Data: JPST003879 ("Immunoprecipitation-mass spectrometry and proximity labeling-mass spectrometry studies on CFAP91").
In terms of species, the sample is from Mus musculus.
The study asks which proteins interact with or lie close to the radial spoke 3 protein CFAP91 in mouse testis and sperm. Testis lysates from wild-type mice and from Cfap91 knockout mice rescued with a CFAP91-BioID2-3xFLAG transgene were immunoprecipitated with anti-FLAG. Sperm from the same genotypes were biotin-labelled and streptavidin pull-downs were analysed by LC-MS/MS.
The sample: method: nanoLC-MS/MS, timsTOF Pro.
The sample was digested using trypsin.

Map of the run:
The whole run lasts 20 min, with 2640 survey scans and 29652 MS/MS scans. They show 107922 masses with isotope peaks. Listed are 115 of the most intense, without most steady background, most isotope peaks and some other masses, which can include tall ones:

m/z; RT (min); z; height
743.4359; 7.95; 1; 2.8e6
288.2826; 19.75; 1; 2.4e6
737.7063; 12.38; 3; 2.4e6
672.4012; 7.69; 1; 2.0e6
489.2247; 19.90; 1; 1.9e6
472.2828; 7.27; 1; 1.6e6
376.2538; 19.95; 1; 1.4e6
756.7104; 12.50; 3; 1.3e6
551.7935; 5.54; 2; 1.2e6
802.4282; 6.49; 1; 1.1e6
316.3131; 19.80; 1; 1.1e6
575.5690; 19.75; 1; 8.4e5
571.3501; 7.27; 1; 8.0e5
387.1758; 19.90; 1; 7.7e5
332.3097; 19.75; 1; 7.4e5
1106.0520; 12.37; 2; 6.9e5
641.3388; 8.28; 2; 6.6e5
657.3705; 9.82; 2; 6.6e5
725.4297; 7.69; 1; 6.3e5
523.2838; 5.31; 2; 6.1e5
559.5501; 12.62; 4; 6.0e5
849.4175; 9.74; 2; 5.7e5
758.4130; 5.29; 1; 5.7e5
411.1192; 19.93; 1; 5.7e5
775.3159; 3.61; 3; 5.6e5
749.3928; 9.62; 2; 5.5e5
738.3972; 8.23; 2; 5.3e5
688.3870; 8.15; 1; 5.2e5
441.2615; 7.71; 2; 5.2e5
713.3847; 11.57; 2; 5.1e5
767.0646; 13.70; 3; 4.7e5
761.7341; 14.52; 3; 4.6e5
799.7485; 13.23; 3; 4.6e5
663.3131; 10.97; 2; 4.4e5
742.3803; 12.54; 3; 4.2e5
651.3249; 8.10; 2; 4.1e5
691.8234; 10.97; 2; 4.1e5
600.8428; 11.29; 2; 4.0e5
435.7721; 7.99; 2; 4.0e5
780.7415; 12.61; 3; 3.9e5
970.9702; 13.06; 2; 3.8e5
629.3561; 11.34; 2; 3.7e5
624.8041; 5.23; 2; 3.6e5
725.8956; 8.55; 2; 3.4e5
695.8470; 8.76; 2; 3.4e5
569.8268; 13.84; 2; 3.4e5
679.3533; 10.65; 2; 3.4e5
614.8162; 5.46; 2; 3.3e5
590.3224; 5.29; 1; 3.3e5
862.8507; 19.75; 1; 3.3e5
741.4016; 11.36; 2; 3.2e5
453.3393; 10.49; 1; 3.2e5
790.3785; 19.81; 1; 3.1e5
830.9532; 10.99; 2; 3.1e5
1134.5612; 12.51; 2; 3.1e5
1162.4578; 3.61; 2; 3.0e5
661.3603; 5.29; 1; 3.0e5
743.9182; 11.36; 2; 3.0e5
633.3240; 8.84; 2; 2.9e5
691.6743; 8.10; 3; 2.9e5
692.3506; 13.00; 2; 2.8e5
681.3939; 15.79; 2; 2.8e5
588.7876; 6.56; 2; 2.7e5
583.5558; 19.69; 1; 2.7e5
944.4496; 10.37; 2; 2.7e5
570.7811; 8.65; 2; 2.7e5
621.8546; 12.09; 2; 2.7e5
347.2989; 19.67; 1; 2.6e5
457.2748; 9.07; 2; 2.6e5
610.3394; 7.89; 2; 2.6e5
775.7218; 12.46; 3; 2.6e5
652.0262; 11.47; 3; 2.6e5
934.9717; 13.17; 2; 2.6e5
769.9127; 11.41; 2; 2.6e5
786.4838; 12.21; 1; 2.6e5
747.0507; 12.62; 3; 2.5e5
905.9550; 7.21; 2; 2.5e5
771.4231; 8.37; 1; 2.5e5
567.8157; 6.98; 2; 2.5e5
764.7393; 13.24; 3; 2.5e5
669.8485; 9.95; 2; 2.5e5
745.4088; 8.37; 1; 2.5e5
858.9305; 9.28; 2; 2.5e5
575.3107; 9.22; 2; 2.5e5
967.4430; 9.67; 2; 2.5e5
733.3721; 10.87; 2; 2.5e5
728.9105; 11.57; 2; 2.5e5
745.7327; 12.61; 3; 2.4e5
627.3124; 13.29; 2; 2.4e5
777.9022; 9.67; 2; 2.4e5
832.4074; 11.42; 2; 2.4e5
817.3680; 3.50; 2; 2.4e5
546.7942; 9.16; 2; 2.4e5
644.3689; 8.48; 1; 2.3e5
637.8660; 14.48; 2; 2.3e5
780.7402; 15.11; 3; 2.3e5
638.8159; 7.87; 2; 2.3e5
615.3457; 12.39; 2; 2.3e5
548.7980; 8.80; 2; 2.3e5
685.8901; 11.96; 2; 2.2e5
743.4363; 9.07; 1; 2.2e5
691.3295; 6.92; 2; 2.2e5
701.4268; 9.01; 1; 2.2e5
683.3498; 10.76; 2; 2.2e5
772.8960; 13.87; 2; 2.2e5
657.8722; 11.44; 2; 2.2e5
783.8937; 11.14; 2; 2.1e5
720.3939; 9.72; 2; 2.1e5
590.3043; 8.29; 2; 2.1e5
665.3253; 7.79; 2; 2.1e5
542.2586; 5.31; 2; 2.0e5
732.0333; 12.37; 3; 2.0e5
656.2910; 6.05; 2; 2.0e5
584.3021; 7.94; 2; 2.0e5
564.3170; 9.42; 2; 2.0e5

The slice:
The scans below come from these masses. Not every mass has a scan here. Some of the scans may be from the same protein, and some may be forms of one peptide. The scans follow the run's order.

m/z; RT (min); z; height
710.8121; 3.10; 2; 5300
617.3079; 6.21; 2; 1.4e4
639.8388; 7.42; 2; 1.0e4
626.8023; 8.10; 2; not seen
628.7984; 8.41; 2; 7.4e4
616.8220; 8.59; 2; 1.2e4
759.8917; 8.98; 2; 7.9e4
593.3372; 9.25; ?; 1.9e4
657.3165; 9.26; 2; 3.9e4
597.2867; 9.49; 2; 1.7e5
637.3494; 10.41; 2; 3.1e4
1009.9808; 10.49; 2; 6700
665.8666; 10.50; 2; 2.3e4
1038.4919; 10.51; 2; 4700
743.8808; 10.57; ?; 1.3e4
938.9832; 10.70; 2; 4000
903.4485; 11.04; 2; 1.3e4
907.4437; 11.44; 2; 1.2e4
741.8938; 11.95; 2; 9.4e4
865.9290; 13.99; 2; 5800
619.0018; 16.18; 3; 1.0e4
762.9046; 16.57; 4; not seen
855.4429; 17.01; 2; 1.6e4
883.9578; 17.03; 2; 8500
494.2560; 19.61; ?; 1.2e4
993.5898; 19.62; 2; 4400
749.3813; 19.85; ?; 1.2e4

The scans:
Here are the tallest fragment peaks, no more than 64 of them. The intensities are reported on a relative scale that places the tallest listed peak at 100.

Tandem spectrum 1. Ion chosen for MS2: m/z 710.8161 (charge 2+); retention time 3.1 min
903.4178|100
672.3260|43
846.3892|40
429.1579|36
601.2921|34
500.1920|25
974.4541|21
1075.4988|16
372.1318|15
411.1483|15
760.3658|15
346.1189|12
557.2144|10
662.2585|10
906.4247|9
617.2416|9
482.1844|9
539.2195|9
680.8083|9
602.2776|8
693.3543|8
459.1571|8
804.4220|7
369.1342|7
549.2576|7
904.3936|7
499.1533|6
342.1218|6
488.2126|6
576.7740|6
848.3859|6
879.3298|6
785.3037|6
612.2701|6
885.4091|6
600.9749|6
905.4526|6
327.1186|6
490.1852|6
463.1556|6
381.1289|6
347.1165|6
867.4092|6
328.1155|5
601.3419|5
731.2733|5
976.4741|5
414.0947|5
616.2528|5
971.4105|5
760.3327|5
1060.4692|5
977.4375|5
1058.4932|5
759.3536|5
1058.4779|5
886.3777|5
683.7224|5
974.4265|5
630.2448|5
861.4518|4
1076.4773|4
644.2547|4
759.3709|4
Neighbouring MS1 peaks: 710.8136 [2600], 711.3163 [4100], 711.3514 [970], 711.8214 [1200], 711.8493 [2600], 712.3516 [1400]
Explained peaks:
y(5)	601.2921
y(6) +A	672.3260
y(7) +S	759.3709
y(8) +S	846.3892
y(9) +G	903.4178
y(10) +A	974.4541
y(11) +T	1075.4988
b(3) +DET	346.1189
b(7)	662.2585
y(9)-H2O	885.4091
y(9)-NH3	886.3777
y(11)-NH3	1058.4779
b(3)-H2O	328.1155
b(4)-H2O	429.1579
b(5)-H2O	500.1920
b(6)-H2O	557.2144
b(7)-H2O	644.2547
b(8)-H2O	731.2733
Interpretation: DETTAGSSAPVDDR
Conf.: confident, 99%
From: Reproductive homeobox 8 (Rhox8, Q6VSS7)

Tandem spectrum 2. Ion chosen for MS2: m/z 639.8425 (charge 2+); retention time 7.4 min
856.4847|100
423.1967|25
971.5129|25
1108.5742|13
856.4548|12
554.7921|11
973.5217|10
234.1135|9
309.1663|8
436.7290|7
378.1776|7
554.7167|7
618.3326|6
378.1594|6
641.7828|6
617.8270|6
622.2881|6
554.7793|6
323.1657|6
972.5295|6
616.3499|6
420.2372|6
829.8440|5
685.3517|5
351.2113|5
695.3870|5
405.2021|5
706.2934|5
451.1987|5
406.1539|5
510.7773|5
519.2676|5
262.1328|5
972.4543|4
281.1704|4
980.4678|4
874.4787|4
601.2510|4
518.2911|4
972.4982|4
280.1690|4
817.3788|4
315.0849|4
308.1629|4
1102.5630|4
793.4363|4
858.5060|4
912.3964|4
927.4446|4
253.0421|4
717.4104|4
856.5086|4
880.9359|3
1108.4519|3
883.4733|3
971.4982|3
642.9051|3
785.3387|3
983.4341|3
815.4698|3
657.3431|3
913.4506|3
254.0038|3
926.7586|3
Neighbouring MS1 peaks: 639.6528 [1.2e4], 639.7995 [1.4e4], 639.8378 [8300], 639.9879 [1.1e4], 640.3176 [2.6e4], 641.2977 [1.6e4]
Explained peaks:
y(3) +TER	405.2021
y(4) +L	518.2911
y(7) +PQL	856.4847
y(8) +D	971.5129
y(9) +H	1108.5742
y(9)++	554.7921
b(3) +(+57.02)-IHD	423.1967
b(7)	874.4787
y(7)-NH3++	420.2372
b(7)-H2O	856.4548
Interpretation: (+57.02)-IHDPQLLTER
Conf.: fairly confident, 85%
From: Aspartate--tRNA ligase, cytoplasmic (Dars1, Q922B2)

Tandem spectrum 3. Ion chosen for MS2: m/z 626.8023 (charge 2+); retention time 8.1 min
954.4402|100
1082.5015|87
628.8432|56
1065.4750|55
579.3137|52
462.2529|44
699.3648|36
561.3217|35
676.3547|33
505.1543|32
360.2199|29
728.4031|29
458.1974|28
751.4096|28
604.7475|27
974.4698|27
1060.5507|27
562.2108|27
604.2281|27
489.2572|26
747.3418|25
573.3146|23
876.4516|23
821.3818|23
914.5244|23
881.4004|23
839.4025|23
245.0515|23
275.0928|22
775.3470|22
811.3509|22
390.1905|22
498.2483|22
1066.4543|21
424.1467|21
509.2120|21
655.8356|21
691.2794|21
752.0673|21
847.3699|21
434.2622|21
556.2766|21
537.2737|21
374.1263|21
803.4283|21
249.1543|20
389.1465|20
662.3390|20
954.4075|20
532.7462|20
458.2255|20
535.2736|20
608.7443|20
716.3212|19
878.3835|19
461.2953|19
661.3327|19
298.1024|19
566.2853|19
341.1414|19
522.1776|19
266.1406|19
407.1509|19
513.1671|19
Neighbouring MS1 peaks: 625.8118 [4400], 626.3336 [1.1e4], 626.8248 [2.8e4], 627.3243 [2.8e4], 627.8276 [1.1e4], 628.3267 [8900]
Explained peaks:
y(4)	462.2529
y(5) +V	561.3217
y(6) +D	676.3547
y(7) +Y	839.4025
y(8) +D	954.4402
y(9) +Q	1082.5015
b(7)	878.3835
y(9)-NH3	1065.4750
y(9)-H2O++	532.7462
QDY internal	407.1509
QDYD internal	522.1776
Interpretation: (+57.02)-IQDYDVSLDK
Conf.: fairly confident, 90%
From: Ubiquitin carboxyl-terminal hydrolase 7 (Usp7, Q6A4J8)

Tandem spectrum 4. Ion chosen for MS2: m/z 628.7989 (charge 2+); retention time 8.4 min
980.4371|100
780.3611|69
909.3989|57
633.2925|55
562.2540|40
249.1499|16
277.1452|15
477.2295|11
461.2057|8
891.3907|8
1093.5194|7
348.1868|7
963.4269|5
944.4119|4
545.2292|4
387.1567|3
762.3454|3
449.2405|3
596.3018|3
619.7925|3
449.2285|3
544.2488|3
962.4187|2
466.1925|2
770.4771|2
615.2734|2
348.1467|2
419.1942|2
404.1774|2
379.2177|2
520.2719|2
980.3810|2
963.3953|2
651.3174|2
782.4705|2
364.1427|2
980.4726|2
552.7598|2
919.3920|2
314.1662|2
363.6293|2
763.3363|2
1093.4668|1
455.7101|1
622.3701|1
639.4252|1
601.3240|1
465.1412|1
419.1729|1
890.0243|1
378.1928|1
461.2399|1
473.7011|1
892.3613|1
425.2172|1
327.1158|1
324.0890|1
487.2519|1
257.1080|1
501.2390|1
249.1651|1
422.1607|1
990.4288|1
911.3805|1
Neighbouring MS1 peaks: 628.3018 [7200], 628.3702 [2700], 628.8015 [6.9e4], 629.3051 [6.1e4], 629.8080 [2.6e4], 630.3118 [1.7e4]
Explained peaks:
y(4)	461.2057
y(5) +T	562.2540
y(6) +A	633.2925
y(7) +F	780.3611
y(8) +E	909.3989
y(9) +A	980.4371
y(10) +L	1093.5194
b(3) +YLA	348.1868
b(4) +E	477.2295
y(3)-NH3	387.1567
y(5)-H2O	544.2488
y(5)-NH3	545.2292
y(6)-H2O	615.2734
y(7)-H2O	762.3454
y(7)-NH3	763.3363
y(8)-H2O	891.3907
y(8)-NH3	892.3613
y(9)-H2O	962.4187
y(9)-NH3	963.3953
precursor-H2O++	619.7925
LAE internal	314.1662
Interpretation: YLAEFATGNDR
Conf.: confident, 99%
From: 14-3-3 protein epsilon (Ywhae, P62259)

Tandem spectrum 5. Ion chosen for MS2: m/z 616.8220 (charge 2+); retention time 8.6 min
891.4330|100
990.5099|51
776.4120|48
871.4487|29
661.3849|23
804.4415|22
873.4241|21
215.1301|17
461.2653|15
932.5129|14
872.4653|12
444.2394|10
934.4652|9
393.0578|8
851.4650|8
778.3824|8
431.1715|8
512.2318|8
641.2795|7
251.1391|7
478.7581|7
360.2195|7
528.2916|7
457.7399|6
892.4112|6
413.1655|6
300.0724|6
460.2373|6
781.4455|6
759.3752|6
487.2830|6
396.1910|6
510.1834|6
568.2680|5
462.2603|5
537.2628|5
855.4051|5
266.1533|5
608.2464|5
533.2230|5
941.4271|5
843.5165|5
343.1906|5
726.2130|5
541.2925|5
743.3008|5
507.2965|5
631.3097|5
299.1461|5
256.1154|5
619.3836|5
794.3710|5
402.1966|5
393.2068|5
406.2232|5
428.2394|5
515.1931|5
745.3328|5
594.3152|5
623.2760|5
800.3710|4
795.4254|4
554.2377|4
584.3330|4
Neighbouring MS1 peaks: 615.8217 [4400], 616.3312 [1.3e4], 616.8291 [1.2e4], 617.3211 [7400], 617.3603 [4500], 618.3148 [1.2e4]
Explained peaks:
y(3) +NVK	360.2195
y(4) +T	461.2653
y(6) +SI	661.3849
y(7) +D	776.4120
y(8) +D	891.4330
y(9) +V	990.5099
b(8)	873.4241
y(4)-NH3	444.2394
y(7)-NH3	759.3752
b(5)-H2O	554.2377
b(6)-H2O	641.2795
b(8)-H2O	855.4051
Interpretation: ELVDDSITNVK
Conf.: confident, 99%
From: Protein-L-isoaspartate(D-aspartate) O-methyltransferase (Pcmt1, P23506)

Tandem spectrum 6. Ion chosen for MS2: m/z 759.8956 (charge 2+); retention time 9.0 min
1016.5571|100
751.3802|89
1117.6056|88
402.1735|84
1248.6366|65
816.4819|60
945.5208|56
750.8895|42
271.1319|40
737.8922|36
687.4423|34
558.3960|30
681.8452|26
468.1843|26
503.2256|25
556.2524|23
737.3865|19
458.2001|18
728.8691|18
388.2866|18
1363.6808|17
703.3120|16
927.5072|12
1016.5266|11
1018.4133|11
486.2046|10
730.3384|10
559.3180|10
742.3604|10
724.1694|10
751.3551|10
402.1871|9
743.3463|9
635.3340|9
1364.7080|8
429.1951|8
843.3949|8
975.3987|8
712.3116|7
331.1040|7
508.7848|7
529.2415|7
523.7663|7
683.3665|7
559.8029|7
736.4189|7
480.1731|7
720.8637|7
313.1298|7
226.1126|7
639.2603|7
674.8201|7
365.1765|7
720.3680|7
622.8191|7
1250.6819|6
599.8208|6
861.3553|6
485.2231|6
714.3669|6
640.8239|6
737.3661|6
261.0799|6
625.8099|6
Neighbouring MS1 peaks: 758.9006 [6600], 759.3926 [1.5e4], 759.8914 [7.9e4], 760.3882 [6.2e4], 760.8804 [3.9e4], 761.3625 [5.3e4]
Explained peaks:
y(3) +LKK	388.2866
y(5) +GL	558.3960
y(6) +E	687.4423
y(7) +E	816.4819
y(8) +E	945.5208
y(9) +A	1016.5571
y(9)++	508.7848
y(10) +T	1117.6056
y(11) +M	1248.6366
y(12)++ +N	681.8452
b(3) +(+57.02)-VNM	402.1871
b(4) +T	503.2256
b(6) +AE	703.3120
b(9) +EEG	1018.4133
y(8)-H2O	927.5072
b(4)-H2O	485.2231
b(4)-NH3	486.2046
b(5)-H2O	556.2524
precursor-H2O++	750.8895
precursor-NH3++	751.3802
EEGL internal	429.1951
Interpretation: (+57.02)-VNMTAEEEGLLKK
Conf.: fairly confident, 90%
From: L-lactate dehydrogenase C chain (Ldhc, P00342)

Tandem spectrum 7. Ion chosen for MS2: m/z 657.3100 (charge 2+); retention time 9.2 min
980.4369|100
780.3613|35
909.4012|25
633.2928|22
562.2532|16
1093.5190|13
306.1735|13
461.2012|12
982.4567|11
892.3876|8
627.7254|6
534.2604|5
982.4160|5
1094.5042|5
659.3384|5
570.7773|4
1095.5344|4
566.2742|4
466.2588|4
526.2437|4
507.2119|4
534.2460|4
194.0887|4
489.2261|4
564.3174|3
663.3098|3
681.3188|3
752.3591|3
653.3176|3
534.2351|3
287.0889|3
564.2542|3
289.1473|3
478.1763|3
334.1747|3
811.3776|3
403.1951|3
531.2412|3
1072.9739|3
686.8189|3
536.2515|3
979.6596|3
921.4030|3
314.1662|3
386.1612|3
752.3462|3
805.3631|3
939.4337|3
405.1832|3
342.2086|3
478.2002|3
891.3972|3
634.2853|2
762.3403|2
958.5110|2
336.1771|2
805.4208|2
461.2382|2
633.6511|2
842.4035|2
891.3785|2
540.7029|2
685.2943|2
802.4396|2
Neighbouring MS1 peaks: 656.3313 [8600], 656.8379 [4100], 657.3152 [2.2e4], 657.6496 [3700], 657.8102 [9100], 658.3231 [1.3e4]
Relative to scan 4, the neutral mass is about 57.02 Da heavier. Recurring here: scan 4's y(4), y(5), y(6), y(7), y(8), y(9) and y(10). Shifted by that mass: scan 4's b(4) to 534.2604.
Explained peaks:
y(4)	461.2012
y(5) +T	562.2532
y(6) +A	633.2928
y(7) +F	780.3613
y(8) +E	909.4012
y(9) +A	980.4369
y(10) +L	1093.5190
b(2) +(+57.02)-YL	334.1747
b(4) +AE	534.2604
b(5) +F	681.3188
b(6) +A	752.3591
y(7)-H2O	762.3403
y(8)-H2O	891.3972
y(8)-NH3	892.3876
b(5)-H2O	663.3098
LAEF internal	461.2382
Interpretation: (+57.02)-YLAEFATGNDR
Conf.: fairly confident, 85%
From: 14-3-3 protein epsilon (Ywhae, P62259)

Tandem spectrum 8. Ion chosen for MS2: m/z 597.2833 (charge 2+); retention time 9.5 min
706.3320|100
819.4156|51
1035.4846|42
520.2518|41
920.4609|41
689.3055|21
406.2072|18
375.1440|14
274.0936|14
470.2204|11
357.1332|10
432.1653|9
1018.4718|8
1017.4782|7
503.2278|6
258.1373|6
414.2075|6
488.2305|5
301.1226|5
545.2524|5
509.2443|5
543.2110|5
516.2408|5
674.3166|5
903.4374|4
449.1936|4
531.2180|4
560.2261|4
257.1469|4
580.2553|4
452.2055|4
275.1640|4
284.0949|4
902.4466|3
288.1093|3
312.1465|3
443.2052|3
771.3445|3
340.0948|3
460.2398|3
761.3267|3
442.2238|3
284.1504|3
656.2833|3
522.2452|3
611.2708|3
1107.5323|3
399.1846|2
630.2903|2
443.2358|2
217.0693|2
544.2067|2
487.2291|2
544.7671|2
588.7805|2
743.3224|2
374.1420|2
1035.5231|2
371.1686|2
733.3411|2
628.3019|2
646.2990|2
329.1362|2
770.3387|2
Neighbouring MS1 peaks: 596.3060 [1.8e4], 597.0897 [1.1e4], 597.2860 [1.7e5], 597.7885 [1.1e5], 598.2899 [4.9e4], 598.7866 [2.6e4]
Explained peaks:
y(3) +MQK	406.2072
y(4) +N	520.2518
y(5) +W	706.3320
y(6) +L	819.4156
y(7) +T	920.4609
y(8) +D	1035.4846
b(4)	375.1440
b(5) +L	488.2305
b(6) +W	674.3166
y(4)-NH3	503.2278
y(5)-NH3	689.3055
y(7)-H2O	902.4466
y(7)-NH3	903.4374
y(8)-H2O	1017.4782
y(8)-NH3	1018.4718
y(8)-H2O++	509.2443
y(9)-H2O++	544.7671
y(9)-NH3++	545.2524
b(4)-H2O	357.1332
b(5)-H2O	470.2204
b(7)-H2O	770.3387
a(5)	460.2398
WNM internal	432.1653
DTLW internal	516.2408
WNMQ internal	560.2261
Interpretation: SADTLWNMQK
Conf.: confident, 99%
From: L-lactate dehydrogenase C chain (Ldhc, P00342)

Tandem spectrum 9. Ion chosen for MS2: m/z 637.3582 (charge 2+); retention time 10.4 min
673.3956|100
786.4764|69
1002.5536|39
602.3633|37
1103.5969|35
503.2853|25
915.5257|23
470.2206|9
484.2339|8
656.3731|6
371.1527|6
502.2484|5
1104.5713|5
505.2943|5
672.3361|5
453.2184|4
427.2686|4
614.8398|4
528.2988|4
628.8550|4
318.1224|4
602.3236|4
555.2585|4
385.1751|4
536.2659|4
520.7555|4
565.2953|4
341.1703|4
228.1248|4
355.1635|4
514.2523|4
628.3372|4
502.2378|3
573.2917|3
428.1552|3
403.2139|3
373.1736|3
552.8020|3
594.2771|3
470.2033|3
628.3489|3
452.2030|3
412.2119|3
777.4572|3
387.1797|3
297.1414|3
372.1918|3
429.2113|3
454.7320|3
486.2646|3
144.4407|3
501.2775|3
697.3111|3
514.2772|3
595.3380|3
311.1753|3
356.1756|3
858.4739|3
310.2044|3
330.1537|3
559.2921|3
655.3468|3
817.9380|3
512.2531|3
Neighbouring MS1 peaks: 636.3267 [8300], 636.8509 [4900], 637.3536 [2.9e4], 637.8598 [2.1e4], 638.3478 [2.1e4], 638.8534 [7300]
Explained peaks:
y(4)	503.2853
y(5) +V	602.3633
y(6) +A	673.3956
y(7) +I	786.4764
y(8) +E	915.5257
y(9) +S	1002.5536
y(10) +T	1103.5969
y(3)-H2O	372.1918
y(4)-NH3	486.2646
y(6)-NH3	656.3731
b(5)-H2O	470.2206
precursor-H2O++	628.3489
precursor-NH3++	628.8550
Interpretation: AVTSEIAVLQSR
Conf.: confident, 99%
From: Dolichyl-diphosphooligosaccharide--protein glycosyltransferase subunit 1 (Rpn1, Q91YQ5)

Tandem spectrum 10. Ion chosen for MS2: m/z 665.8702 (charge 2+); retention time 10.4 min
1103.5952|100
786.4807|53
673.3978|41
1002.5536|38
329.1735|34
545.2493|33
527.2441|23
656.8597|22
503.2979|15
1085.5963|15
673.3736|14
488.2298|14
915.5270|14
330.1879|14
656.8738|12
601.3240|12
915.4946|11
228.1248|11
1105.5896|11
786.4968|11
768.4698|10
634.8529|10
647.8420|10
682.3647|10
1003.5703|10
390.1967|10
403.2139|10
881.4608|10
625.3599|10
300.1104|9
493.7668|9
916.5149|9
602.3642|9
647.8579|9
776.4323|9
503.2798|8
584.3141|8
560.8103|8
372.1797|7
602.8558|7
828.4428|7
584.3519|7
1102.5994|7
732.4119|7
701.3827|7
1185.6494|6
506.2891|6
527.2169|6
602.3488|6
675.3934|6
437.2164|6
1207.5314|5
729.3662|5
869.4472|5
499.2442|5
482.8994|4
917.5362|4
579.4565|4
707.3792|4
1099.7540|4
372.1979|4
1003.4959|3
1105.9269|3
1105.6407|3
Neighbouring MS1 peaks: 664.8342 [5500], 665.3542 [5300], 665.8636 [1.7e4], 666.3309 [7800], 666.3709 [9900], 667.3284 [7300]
Relative to scan 9, the neutral mass is about 57.02 Da heavier. Recurring here: scan 9's y(4), y(5), y(6), y(7), y(8), y(9) and y(10).
Explained peaks:
y(4)	503.2979
y(5) +V	602.3642
y(6) +A	673.3978
y(7) +I	786.4807
y(8) +E	915.5270
y(9) +S	1002.5536
y(10) +T	1103.5952
b(5)	545.2493
b(7) +IA	729.3662
b(8) +V	828.4428
y(3)-H2O	372.1979
y(5)-H2O	584.3519
y(7)-H2O	768.4698
y(10)-H2O	1085.5963
y(11)-NH3	1185.6494
b(5)-H2O	527.2441
a(7)	701.3827
precursor-H2O++	656.8597
Interpretation: (+57.02)-AVTSEIAVLQSR
Conf.: leaning, 70%
From: Dolichyl-diphosphooligosaccharide--protein glycosyltransferase subunit 1 (Rpn1, Q91YQ5), if the peptide is right

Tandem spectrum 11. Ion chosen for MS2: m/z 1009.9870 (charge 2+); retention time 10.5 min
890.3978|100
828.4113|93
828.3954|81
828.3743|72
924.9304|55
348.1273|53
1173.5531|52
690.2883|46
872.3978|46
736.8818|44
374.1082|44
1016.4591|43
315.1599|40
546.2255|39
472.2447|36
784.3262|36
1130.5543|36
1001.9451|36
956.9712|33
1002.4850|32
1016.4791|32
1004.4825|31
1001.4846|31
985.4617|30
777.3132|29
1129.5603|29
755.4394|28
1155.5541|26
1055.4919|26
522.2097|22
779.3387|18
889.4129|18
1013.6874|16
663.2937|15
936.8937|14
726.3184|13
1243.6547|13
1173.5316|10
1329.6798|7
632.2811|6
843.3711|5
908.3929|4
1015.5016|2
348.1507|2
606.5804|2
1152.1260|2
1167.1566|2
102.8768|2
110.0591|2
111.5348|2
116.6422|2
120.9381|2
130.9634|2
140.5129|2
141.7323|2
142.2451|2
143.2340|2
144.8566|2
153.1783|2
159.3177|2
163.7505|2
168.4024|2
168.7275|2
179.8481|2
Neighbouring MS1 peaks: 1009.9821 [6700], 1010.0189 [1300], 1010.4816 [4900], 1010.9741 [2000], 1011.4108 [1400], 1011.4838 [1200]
Explained peaks:
y(4)	472.2447
y(5) +C(+57.02)	632.2811
y(7) +PV	828.3954
y(9) +ST	1016.4791
y(10) +L	1129.5603
y(12) +SL	1329.6798
y(17)++	889.4129
y(18)++ +A	924.9304
b(6)	546.2255
b(8) +SG	690.2883
b(9) +S	777.3132
b(10) +L	890.3978
b(10)-H2O	872.3978
b(11)-H2O	985.4617
b(13)-H2O	1173.5531
precursor-NH3++	1001.4846
y(10) isotope	1130.5543
Interpretation: GLASGC(+57.02)SGSLLSTPVC(+57.02)NPNK
Conf.: confident, 99%
From: PAS domain-containing serine/threonine-protein kinase (Pask, Q8CEE6)

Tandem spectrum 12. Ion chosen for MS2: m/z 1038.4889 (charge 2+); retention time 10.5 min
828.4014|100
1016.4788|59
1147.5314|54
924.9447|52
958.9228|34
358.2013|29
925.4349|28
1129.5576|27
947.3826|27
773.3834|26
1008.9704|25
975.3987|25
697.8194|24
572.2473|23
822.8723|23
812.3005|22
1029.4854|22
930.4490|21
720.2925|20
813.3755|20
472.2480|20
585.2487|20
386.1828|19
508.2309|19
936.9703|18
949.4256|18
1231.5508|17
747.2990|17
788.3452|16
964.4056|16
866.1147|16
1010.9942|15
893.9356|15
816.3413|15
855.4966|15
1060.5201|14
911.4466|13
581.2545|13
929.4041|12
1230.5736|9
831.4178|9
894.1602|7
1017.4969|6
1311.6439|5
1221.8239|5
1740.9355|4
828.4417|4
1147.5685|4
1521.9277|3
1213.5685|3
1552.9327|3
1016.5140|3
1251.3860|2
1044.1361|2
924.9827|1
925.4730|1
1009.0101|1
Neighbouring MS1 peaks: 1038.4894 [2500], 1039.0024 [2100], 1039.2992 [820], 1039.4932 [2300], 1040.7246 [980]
Explained peaks:
y(3) +PNK	358.2013
y(4) +N	472.2480
y(7) +PVC(+57.02)	828.4014
y(9) +ST	1016.4788
y(10) +L	1129.5576
y(18)++	924.9447
b(8)	747.2990
b(11) +SLL	1060.5201
b(12) +S	1147.5314
y(8)-H2O	911.4466
y(12)-H2O	1311.6439
b(6)-H2O	585.2487
b(9)-H2O	816.3413
b(10)-H2O	929.4041
b(13)-H2O	1230.5736
precursor-H2O++	1029.4854
Interpretation: (+57.02)-GLASGC(+57.02)SGSLLSTPVC(+57.02)NPNK
Conf.: doubtful, 35%
From: PAS domain-containing serine/threonine-protein kinase (Pask, Q8CEE6), if the peptide is right

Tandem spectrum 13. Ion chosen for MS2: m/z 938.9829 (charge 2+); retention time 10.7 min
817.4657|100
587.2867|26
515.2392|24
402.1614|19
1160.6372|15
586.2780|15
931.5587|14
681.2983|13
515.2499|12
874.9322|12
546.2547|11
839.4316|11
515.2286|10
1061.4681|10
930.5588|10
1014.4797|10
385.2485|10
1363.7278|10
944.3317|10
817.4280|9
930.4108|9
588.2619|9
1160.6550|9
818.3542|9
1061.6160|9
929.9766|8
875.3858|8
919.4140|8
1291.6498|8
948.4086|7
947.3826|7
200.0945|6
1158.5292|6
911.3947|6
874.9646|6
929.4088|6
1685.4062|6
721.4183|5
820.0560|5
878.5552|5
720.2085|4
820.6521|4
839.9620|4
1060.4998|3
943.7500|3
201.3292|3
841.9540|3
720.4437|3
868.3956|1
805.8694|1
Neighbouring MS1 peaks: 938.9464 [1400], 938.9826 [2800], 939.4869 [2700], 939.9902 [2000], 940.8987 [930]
Explained peaks:
y(3) +PIR	385.2485
y(7)	817.4657
y(8) +L	930.5588
y(10) +TE	1160.6372
y(15)++	839.4316
y(16)++ +A	874.9646
b(4)	402.1614
b(5) +I	515.2499
b(6) +A	586.2780
b(10)	1060.4998
b(9)-H2O	929.4088
precursor-H2O++	929.9766
Interpretation: (+57.02)-AASDIAMTELPPTHPIR
Conf.: fairly confident, 90%
From: 14-3-3 protein epsilon (Ywhae, P62259)

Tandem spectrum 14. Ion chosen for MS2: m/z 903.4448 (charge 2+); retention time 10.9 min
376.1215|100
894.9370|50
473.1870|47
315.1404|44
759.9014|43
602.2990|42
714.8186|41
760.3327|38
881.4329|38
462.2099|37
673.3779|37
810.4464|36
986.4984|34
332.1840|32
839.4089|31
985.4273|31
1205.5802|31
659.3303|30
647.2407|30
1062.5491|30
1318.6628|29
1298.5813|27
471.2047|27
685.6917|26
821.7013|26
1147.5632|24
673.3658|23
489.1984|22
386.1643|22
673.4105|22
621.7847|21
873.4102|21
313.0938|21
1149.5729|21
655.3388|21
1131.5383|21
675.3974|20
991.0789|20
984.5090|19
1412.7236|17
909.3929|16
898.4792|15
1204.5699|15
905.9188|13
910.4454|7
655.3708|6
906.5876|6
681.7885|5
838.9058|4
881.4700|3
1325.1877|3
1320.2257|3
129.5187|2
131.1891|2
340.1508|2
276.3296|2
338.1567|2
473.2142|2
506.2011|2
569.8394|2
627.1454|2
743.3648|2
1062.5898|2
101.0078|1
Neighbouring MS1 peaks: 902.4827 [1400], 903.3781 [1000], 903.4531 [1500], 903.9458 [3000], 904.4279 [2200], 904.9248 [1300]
Explained peaks:
y(6)	673.3779
y(7) +H	810.4464
y(9) +SS	984.5090
y(10) +Y	1147.5632
y(11) +G	1204.5699
y(15)++	839.4089
b(3) +(+57.02)-AC(+57.02)S	376.1215
b(5) +LL	602.2990
b(6) +G	659.3303
b(8) +YS	909.3929
y(6)-H2O	655.3708
y(13)-H2O	1412.7236
b(4)-H2O	471.2047
precursor-NH3++	894.9370
Interpretation: (+57.02)-AC(+57.02)SLLGYSSHDLIGQK
Conf.: doubtful, 35%
From: PAS domain-containing serine/threonine-protein kinase (Pask, Q8CEE6), if the peptide is right

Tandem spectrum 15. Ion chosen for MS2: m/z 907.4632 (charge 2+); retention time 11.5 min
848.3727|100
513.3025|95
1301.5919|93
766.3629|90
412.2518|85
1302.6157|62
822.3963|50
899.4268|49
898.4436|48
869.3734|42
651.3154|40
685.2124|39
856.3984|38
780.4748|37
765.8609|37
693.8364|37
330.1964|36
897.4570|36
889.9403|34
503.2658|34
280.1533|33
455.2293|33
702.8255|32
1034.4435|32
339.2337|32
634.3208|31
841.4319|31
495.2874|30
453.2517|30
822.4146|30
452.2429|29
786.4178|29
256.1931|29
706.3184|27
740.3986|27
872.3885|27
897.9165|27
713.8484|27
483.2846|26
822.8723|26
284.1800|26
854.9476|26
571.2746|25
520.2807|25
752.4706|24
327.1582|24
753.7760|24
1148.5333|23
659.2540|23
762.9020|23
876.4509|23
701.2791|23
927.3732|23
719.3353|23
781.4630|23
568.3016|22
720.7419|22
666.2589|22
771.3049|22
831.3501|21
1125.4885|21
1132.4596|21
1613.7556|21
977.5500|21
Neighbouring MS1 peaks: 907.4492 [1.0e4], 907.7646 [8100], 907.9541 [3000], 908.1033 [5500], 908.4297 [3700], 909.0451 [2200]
Explained peaks:
y(4)	503.2658
y(6) +SE	719.3353
y(7) +E	848.3727
y(8) +W	1034.4435
y(11) +PGL	1301.5919
y(11)++	651.3154
y(13)++ +QT	765.8609
y(14)++ +I	822.3963
b(3) +(+57.02)-IIQ	412.2518
b(4) +T	513.3025
b(7) +PGL	780.4748
y(7)-NH3	831.3501
b(4)-H2O	495.2874
precursor-H2O++	898.4436
Interpretation: (+57.02)-IIQTPGLWESENQNK
Conf.: fairly confident, 90%
From: Ras-related protein Rab-18 (Rab18, P35293)

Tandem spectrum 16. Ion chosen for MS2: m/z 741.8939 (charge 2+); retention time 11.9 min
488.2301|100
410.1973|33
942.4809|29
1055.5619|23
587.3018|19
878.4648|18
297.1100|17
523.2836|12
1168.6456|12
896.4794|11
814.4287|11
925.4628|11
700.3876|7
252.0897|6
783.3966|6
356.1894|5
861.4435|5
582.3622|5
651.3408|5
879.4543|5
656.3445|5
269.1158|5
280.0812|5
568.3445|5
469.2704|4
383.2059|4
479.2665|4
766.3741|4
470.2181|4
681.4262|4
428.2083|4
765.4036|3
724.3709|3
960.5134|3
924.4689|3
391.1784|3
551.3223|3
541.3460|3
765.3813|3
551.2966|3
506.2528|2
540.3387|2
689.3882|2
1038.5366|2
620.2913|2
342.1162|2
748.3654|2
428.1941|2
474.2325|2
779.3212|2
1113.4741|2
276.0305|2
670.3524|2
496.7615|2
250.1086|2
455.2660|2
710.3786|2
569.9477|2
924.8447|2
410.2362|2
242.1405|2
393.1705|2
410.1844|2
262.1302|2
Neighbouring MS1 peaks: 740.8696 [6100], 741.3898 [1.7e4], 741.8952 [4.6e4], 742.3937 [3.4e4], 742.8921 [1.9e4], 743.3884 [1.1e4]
Explained peaks:
y(3) +EDK	391.1784
y(4) +P	488.2301
y(5) +V	587.3018
y(6) +L	700.3876
y(7) +N	814.4287
y(8) +Q	942.4809
y(9) +I	1055.5619
y(10) +L	1168.6456
b(3) +E(+57.02)QL	428.2083
b(6) +IQN	783.3966
b(7) +L	896.4794
y(4)-H2O	470.2181
y(8)-H2O	924.4689
y(8)-NH3	925.4628
y(9)-NH3	1038.5366
b(3)-H2O	410.1973
b(4)-H2O	523.2836
b(5)-H2O	651.3408
b(6)-H2O	765.3813
b(6)-NH3	766.3741
b(7)-H2O	878.4648
b(7)-NH3	879.4543
IQN internal	356.1894
LIQN internal	469.2704
Interpretation: E(+57.02)QLIQNLVPEDK
Conf.: tentative, 40%
Close rivals: (+57.02)-EQLIQNLVPEDK [doubtful, 20%]
The peaks do not settle the modification site.
From: L-lactate dehydrogenase C chain (Ldhc, P00342), if the peptide is right

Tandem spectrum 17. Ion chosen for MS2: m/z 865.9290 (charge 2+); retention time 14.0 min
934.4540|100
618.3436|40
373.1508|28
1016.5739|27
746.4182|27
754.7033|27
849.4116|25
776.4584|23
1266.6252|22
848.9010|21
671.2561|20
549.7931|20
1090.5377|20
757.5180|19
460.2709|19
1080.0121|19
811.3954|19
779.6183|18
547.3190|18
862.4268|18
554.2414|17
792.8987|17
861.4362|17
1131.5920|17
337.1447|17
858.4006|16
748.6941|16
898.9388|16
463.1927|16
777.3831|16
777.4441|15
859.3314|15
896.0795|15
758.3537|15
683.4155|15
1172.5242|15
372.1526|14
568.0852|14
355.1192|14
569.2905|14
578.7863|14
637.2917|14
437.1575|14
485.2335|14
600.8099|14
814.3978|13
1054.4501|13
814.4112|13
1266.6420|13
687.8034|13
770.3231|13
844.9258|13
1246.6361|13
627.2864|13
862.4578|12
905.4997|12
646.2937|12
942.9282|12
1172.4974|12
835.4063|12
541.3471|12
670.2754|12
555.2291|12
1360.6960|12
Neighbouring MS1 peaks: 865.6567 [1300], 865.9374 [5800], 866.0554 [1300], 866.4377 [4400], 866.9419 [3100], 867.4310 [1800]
Explained peaks:
y(9)	1016.5739
y(10) +D	1131.5920
y(11) +D	1246.6361
b(3) +(+57.02)-AQD	372.1526
b(4) +L	485.2335
b(10)	1172.4974
y(5)-H2O	541.3471
y(14)-H2O++	792.8987
b(3)-NH3	355.1192
b(9)-NH3	1054.4501
Interpretation: (+57.02)-AQDLDDLENTVATLR
Conf.: tentative, 40%
From: Leucine zipper transcription factor-like protein 1 (Lztfl1, Q9JHQ5), if the peptide is right

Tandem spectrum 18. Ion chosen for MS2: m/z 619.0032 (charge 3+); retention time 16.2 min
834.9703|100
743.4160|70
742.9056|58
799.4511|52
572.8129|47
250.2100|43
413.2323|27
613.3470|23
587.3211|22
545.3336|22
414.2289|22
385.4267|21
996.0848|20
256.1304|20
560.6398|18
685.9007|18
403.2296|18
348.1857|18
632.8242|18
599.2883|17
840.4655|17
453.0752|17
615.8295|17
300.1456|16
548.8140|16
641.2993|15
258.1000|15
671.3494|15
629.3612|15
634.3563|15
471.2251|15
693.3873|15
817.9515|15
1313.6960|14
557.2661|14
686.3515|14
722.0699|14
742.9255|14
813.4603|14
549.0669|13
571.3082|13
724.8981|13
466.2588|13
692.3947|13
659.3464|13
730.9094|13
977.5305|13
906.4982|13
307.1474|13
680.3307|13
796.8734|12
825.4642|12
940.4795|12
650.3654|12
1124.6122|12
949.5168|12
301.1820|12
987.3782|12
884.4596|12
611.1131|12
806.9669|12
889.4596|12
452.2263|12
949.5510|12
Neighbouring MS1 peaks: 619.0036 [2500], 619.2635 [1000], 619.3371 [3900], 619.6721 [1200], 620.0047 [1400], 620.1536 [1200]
Explained peaks:
y(5)	545.3336
y(6) +F	692.3947
y(9) +GSL	949.5510
y(13)++	742.9056
y(14)++ +L	799.4511
y(15)++ +A	834.9703
y(4)-H2O	414.2289
y(9)-H2O++	466.2588
LH(+57.02)GS internal	452.2263
Interpretation: GEALDLLH(+57.02)GSLFLSTPK
Conf.: doubtful, 25%
Close rivals: GEALD(+57.02)LLHGSLFLSTPK [doubtful, 10%]
The peaks do not settle the modification site.
From: L-lactate dehydrogenase C chain (Ldhc, P00342), if the peptide is right

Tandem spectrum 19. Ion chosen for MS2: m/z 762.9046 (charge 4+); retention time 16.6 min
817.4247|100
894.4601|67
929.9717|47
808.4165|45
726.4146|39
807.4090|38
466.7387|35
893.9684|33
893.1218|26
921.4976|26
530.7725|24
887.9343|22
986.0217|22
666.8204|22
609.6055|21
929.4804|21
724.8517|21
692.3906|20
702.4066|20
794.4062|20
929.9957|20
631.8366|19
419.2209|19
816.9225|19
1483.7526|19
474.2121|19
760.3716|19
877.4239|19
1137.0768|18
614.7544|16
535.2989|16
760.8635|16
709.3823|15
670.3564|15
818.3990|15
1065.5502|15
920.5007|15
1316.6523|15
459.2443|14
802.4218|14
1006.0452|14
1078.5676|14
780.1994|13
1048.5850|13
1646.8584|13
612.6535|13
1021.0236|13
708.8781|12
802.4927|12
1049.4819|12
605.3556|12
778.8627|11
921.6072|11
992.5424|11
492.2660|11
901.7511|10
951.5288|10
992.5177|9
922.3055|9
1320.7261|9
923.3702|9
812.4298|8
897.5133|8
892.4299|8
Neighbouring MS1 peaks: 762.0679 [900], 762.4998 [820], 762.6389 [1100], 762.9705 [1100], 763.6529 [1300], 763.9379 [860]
Explained peaks: none made
Interpretation: unassigned

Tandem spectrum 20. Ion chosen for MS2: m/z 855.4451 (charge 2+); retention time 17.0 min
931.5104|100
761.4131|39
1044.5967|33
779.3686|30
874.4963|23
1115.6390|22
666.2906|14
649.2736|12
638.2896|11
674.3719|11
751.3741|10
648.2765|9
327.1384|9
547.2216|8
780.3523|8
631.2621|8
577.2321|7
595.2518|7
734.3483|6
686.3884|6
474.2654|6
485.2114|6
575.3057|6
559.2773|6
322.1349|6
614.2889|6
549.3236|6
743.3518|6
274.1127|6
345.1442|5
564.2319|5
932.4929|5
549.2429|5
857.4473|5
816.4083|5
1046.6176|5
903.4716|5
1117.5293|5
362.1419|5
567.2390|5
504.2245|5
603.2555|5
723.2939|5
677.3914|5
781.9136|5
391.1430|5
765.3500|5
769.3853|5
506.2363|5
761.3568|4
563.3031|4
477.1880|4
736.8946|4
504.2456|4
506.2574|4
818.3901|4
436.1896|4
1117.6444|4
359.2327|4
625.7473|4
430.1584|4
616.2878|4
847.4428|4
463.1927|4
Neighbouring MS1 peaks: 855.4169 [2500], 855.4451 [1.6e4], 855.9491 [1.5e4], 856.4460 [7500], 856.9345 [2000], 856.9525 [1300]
Explained peaks:
y(4)	474.2654
y(5) +T	575.3057
y(6) +V	674.3719
y(7) +S	761.4131
y(8) +L	874.4963
y(9) +G	931.5104
y(10) +I	1044.5967
y(11) +A	1115.6390
b(3) +GYT	322.1349
b(5) +SW	595.2518
b(6) +A	666.2906
b(7) +I	779.3686
y(11)-H2O++	549.3236
y(14)-NH3++	736.8946
b(5)-H2O	577.2321
b(6)-H2O	648.2765
b(7)-H2O	761.3568
b(8)-H2O	818.3901
a(6)	638.2896
a(7)	751.3741
Interpretation: GYTSWAIGLSVTDLAR
Conf.: confident, 99%
From: L-lactate dehydrogenase C chain (Ldhc, P00342)

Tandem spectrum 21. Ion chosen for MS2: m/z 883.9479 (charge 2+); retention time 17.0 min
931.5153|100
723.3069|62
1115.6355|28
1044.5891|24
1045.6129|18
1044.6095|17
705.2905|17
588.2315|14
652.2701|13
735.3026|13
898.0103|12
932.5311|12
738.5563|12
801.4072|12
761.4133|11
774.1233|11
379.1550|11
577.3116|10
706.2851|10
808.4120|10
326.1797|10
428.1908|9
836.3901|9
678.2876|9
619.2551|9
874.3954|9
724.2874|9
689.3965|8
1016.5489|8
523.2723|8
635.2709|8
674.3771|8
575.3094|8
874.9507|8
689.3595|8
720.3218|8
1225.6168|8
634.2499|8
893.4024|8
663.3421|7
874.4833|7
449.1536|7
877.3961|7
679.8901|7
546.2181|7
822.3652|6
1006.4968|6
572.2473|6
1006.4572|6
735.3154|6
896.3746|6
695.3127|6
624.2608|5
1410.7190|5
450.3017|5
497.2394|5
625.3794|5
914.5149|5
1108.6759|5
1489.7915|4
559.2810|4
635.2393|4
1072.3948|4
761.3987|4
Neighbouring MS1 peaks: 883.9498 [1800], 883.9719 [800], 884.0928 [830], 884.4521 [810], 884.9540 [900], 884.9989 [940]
Explained peaks:
y(5)	575.3094
y(6) +V	674.3771
y(7) +S	761.4133
y(8) +L	874.4833
y(9) +G	931.5153
y(10) +I	1044.6095
y(11) +A	1115.6355
y(14) +TSW	1489.7915
b(3) +(+57.02)-GYT	379.1550
b(5) +SW	652.2701
b(6) +A	723.3069
b(7) +I	836.3901
b(8) +G	893.4024
b(9) +L	1006.4968
b(5)-H2O	634.2499
b(6)-H2O	705.2905
a(6)	695.3127
precursor-H2O++	874.9507
y(10) isotope	1045.6129
Interpretation: (+57.02)-GYTSWAIGLSVTDLAR
Conf.: doubtful, 35%
From: L-lactate dehydrogenase C chain (Ldhc, P00342), if the peptide is right

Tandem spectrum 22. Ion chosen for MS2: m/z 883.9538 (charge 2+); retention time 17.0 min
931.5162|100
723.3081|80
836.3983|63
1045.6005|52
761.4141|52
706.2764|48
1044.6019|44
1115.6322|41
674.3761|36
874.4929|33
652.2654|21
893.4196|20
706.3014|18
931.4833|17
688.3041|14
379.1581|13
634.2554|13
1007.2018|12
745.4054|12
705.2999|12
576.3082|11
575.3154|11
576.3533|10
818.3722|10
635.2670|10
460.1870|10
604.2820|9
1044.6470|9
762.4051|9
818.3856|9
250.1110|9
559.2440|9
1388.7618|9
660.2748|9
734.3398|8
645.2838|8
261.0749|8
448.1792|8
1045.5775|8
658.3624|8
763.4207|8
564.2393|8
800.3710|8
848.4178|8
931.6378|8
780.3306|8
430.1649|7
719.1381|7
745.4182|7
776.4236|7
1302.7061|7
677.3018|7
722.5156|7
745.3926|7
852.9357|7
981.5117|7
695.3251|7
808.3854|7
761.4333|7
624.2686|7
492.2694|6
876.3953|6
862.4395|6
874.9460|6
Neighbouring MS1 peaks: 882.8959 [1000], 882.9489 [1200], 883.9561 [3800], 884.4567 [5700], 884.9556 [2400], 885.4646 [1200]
Relative to scan 20, this peptide measures about 57.02 Da heavier. The peaks in common include that scan's y(5), y(6), y(7), y(8), y(9), y(10) and y(11). Moved by the same mass: that scan's b(3) to 379.1581, b(5) to 652.2654, b(6) to 723.3081, b(7) to 836.3983.
Explained peaks:
y(5)	575.3154
y(6) +V	674.3761
y(7) +S	761.4141
y(8) +L	874.4929
y(9) +G	931.5162
y(10) +I	1044.6019
y(11) +A	1115.6322
y(13) +SW	1388.7618
y(14)++ +T	745.4054
b(3) +(+57.02)-GYT	379.1581
b(5) +SW	652.2654
b(6) +A	723.3081
b(7) +I	836.3983
b(8) +G	893.4196
b(4)-H2O	448.1792
b(5)-H2O	634.2554
b(6)-H2O	705.2999
b(7)-H2O	818.3856
precursor-H2O++	874.9460
y(10) isotope	1045.6005
Interpretation: (+57.02)-GYTSWAIGLSVTDLAR
Conf.: tentative, 55%
From: L-lactate dehydrogenase C chain (Ldhc, P00342), if the peptide is right

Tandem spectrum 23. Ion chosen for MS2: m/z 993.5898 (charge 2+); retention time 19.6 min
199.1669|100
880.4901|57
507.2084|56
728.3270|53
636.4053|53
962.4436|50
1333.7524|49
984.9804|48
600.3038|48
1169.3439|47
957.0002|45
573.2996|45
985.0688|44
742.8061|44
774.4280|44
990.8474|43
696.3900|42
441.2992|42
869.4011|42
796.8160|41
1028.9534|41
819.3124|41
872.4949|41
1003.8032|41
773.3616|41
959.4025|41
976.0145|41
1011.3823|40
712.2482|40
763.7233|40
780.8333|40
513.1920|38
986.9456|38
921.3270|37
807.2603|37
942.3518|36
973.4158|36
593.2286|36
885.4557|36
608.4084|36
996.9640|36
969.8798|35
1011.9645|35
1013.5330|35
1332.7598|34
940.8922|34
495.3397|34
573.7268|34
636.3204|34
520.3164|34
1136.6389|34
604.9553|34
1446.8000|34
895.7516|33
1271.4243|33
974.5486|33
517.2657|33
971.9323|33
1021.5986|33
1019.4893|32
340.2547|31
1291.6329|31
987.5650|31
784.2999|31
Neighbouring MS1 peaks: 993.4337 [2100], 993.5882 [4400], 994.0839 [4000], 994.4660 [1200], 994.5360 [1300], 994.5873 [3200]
Explained peaks:
y(8)	1021.5986
y(9) +D	1136.6389
y(11) +PV	1332.7598
y(12) +N	1446.8000
y(13)++ +T	774.4280
y(15)++ +IV	880.4901
b(3) +III	340.2547
b(6)-H2O	636.4053
precursor-NH3++	985.0688
y(11) isotope	1333.7524
Interpretation: IIIVTNPVDILTYVVWK
Conf.: fairly confident, 90%
From: L-lactate dehydrogenase C chain (Ldhc, P00342)

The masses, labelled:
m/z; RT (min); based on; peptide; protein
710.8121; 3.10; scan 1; DETTAGSSAPVDDR; Rhox8
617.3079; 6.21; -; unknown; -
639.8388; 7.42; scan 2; (+57.02)-IHDPQLLTER; Dars1
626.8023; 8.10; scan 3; (+57.02)-IQDYDVSLDK; Usp7
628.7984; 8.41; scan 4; YLAEFATGNDR; Ywhae
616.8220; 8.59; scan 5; ELVDDSITNVK; Pcmt1
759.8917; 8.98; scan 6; (+57.02)-VNMTAEEEGLLKK; Ldhc
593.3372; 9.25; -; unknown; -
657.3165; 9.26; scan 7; (+57.02)-YLAEFATGNDR; Ywhae
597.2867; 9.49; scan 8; SADTLWNMQK; Ldhc
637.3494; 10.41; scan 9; AVTSEIAVLQSR; Rpn1
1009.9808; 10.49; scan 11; GLASGC(+57.02)SGSLLSTPVC(+57.02)NPNK; Pask
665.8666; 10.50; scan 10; (+57.02)-AVTSEIAVLQSR (uncertain); Rpn1, if the peptide is right
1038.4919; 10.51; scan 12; (+57.02)-GLASGC(+57.02)SGSLLSTPVC(+57.02)NPNK (only a guess); Pask, if the peptide is right
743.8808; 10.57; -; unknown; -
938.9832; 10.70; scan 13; (+57.02)-AASDIAMTELPPTHPIR; Ywhae
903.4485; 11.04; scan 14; (+57.02)-AC(+57.02)SLLGYSSHDLIGQK (only a guess); Pask, if the peptide is right
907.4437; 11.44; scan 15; (+57.02)-IIQTPGLWESENQNK; Rab18
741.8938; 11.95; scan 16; E(+57.02)QLIQNLVPEDK (only a guess); Ldhc, if the peptide is right
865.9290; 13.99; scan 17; (+57.02)-AQDLDDLENTVATLR (only a guess); Lztfl1, if the peptide is right
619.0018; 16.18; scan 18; GEALDLLH(+57.02)GSLFLSTPK (only a guess); Ldhc, if the peptide is right
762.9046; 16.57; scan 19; unknown; -
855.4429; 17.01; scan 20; GYTSWAIGLSVTDLAR; Ldhc
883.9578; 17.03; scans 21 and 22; (+57.02)-GYTSWAIGLSVTDLAR (uncertain); Ldhc, if the peptide is right
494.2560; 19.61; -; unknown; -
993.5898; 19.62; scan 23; IIIVTNPVDILTYVVWK; Ldhc
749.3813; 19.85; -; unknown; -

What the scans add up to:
- Scans 4, 7 and 13: 2 peptides of 14-3-3 protein epsilon (Ywhae, P62259). These scans cover residues 131-141 and 154-170 of its 255 residues.
- Scans 6, 8, 20 and 23: 4 peptides of L-lactate dehydrogenase C chain (Ldhc, P00342). These scans cover residues 133-149, 246-261 and 306-328 of its 332 residues. Scans 16, 18, 21 and 22 may belong here too.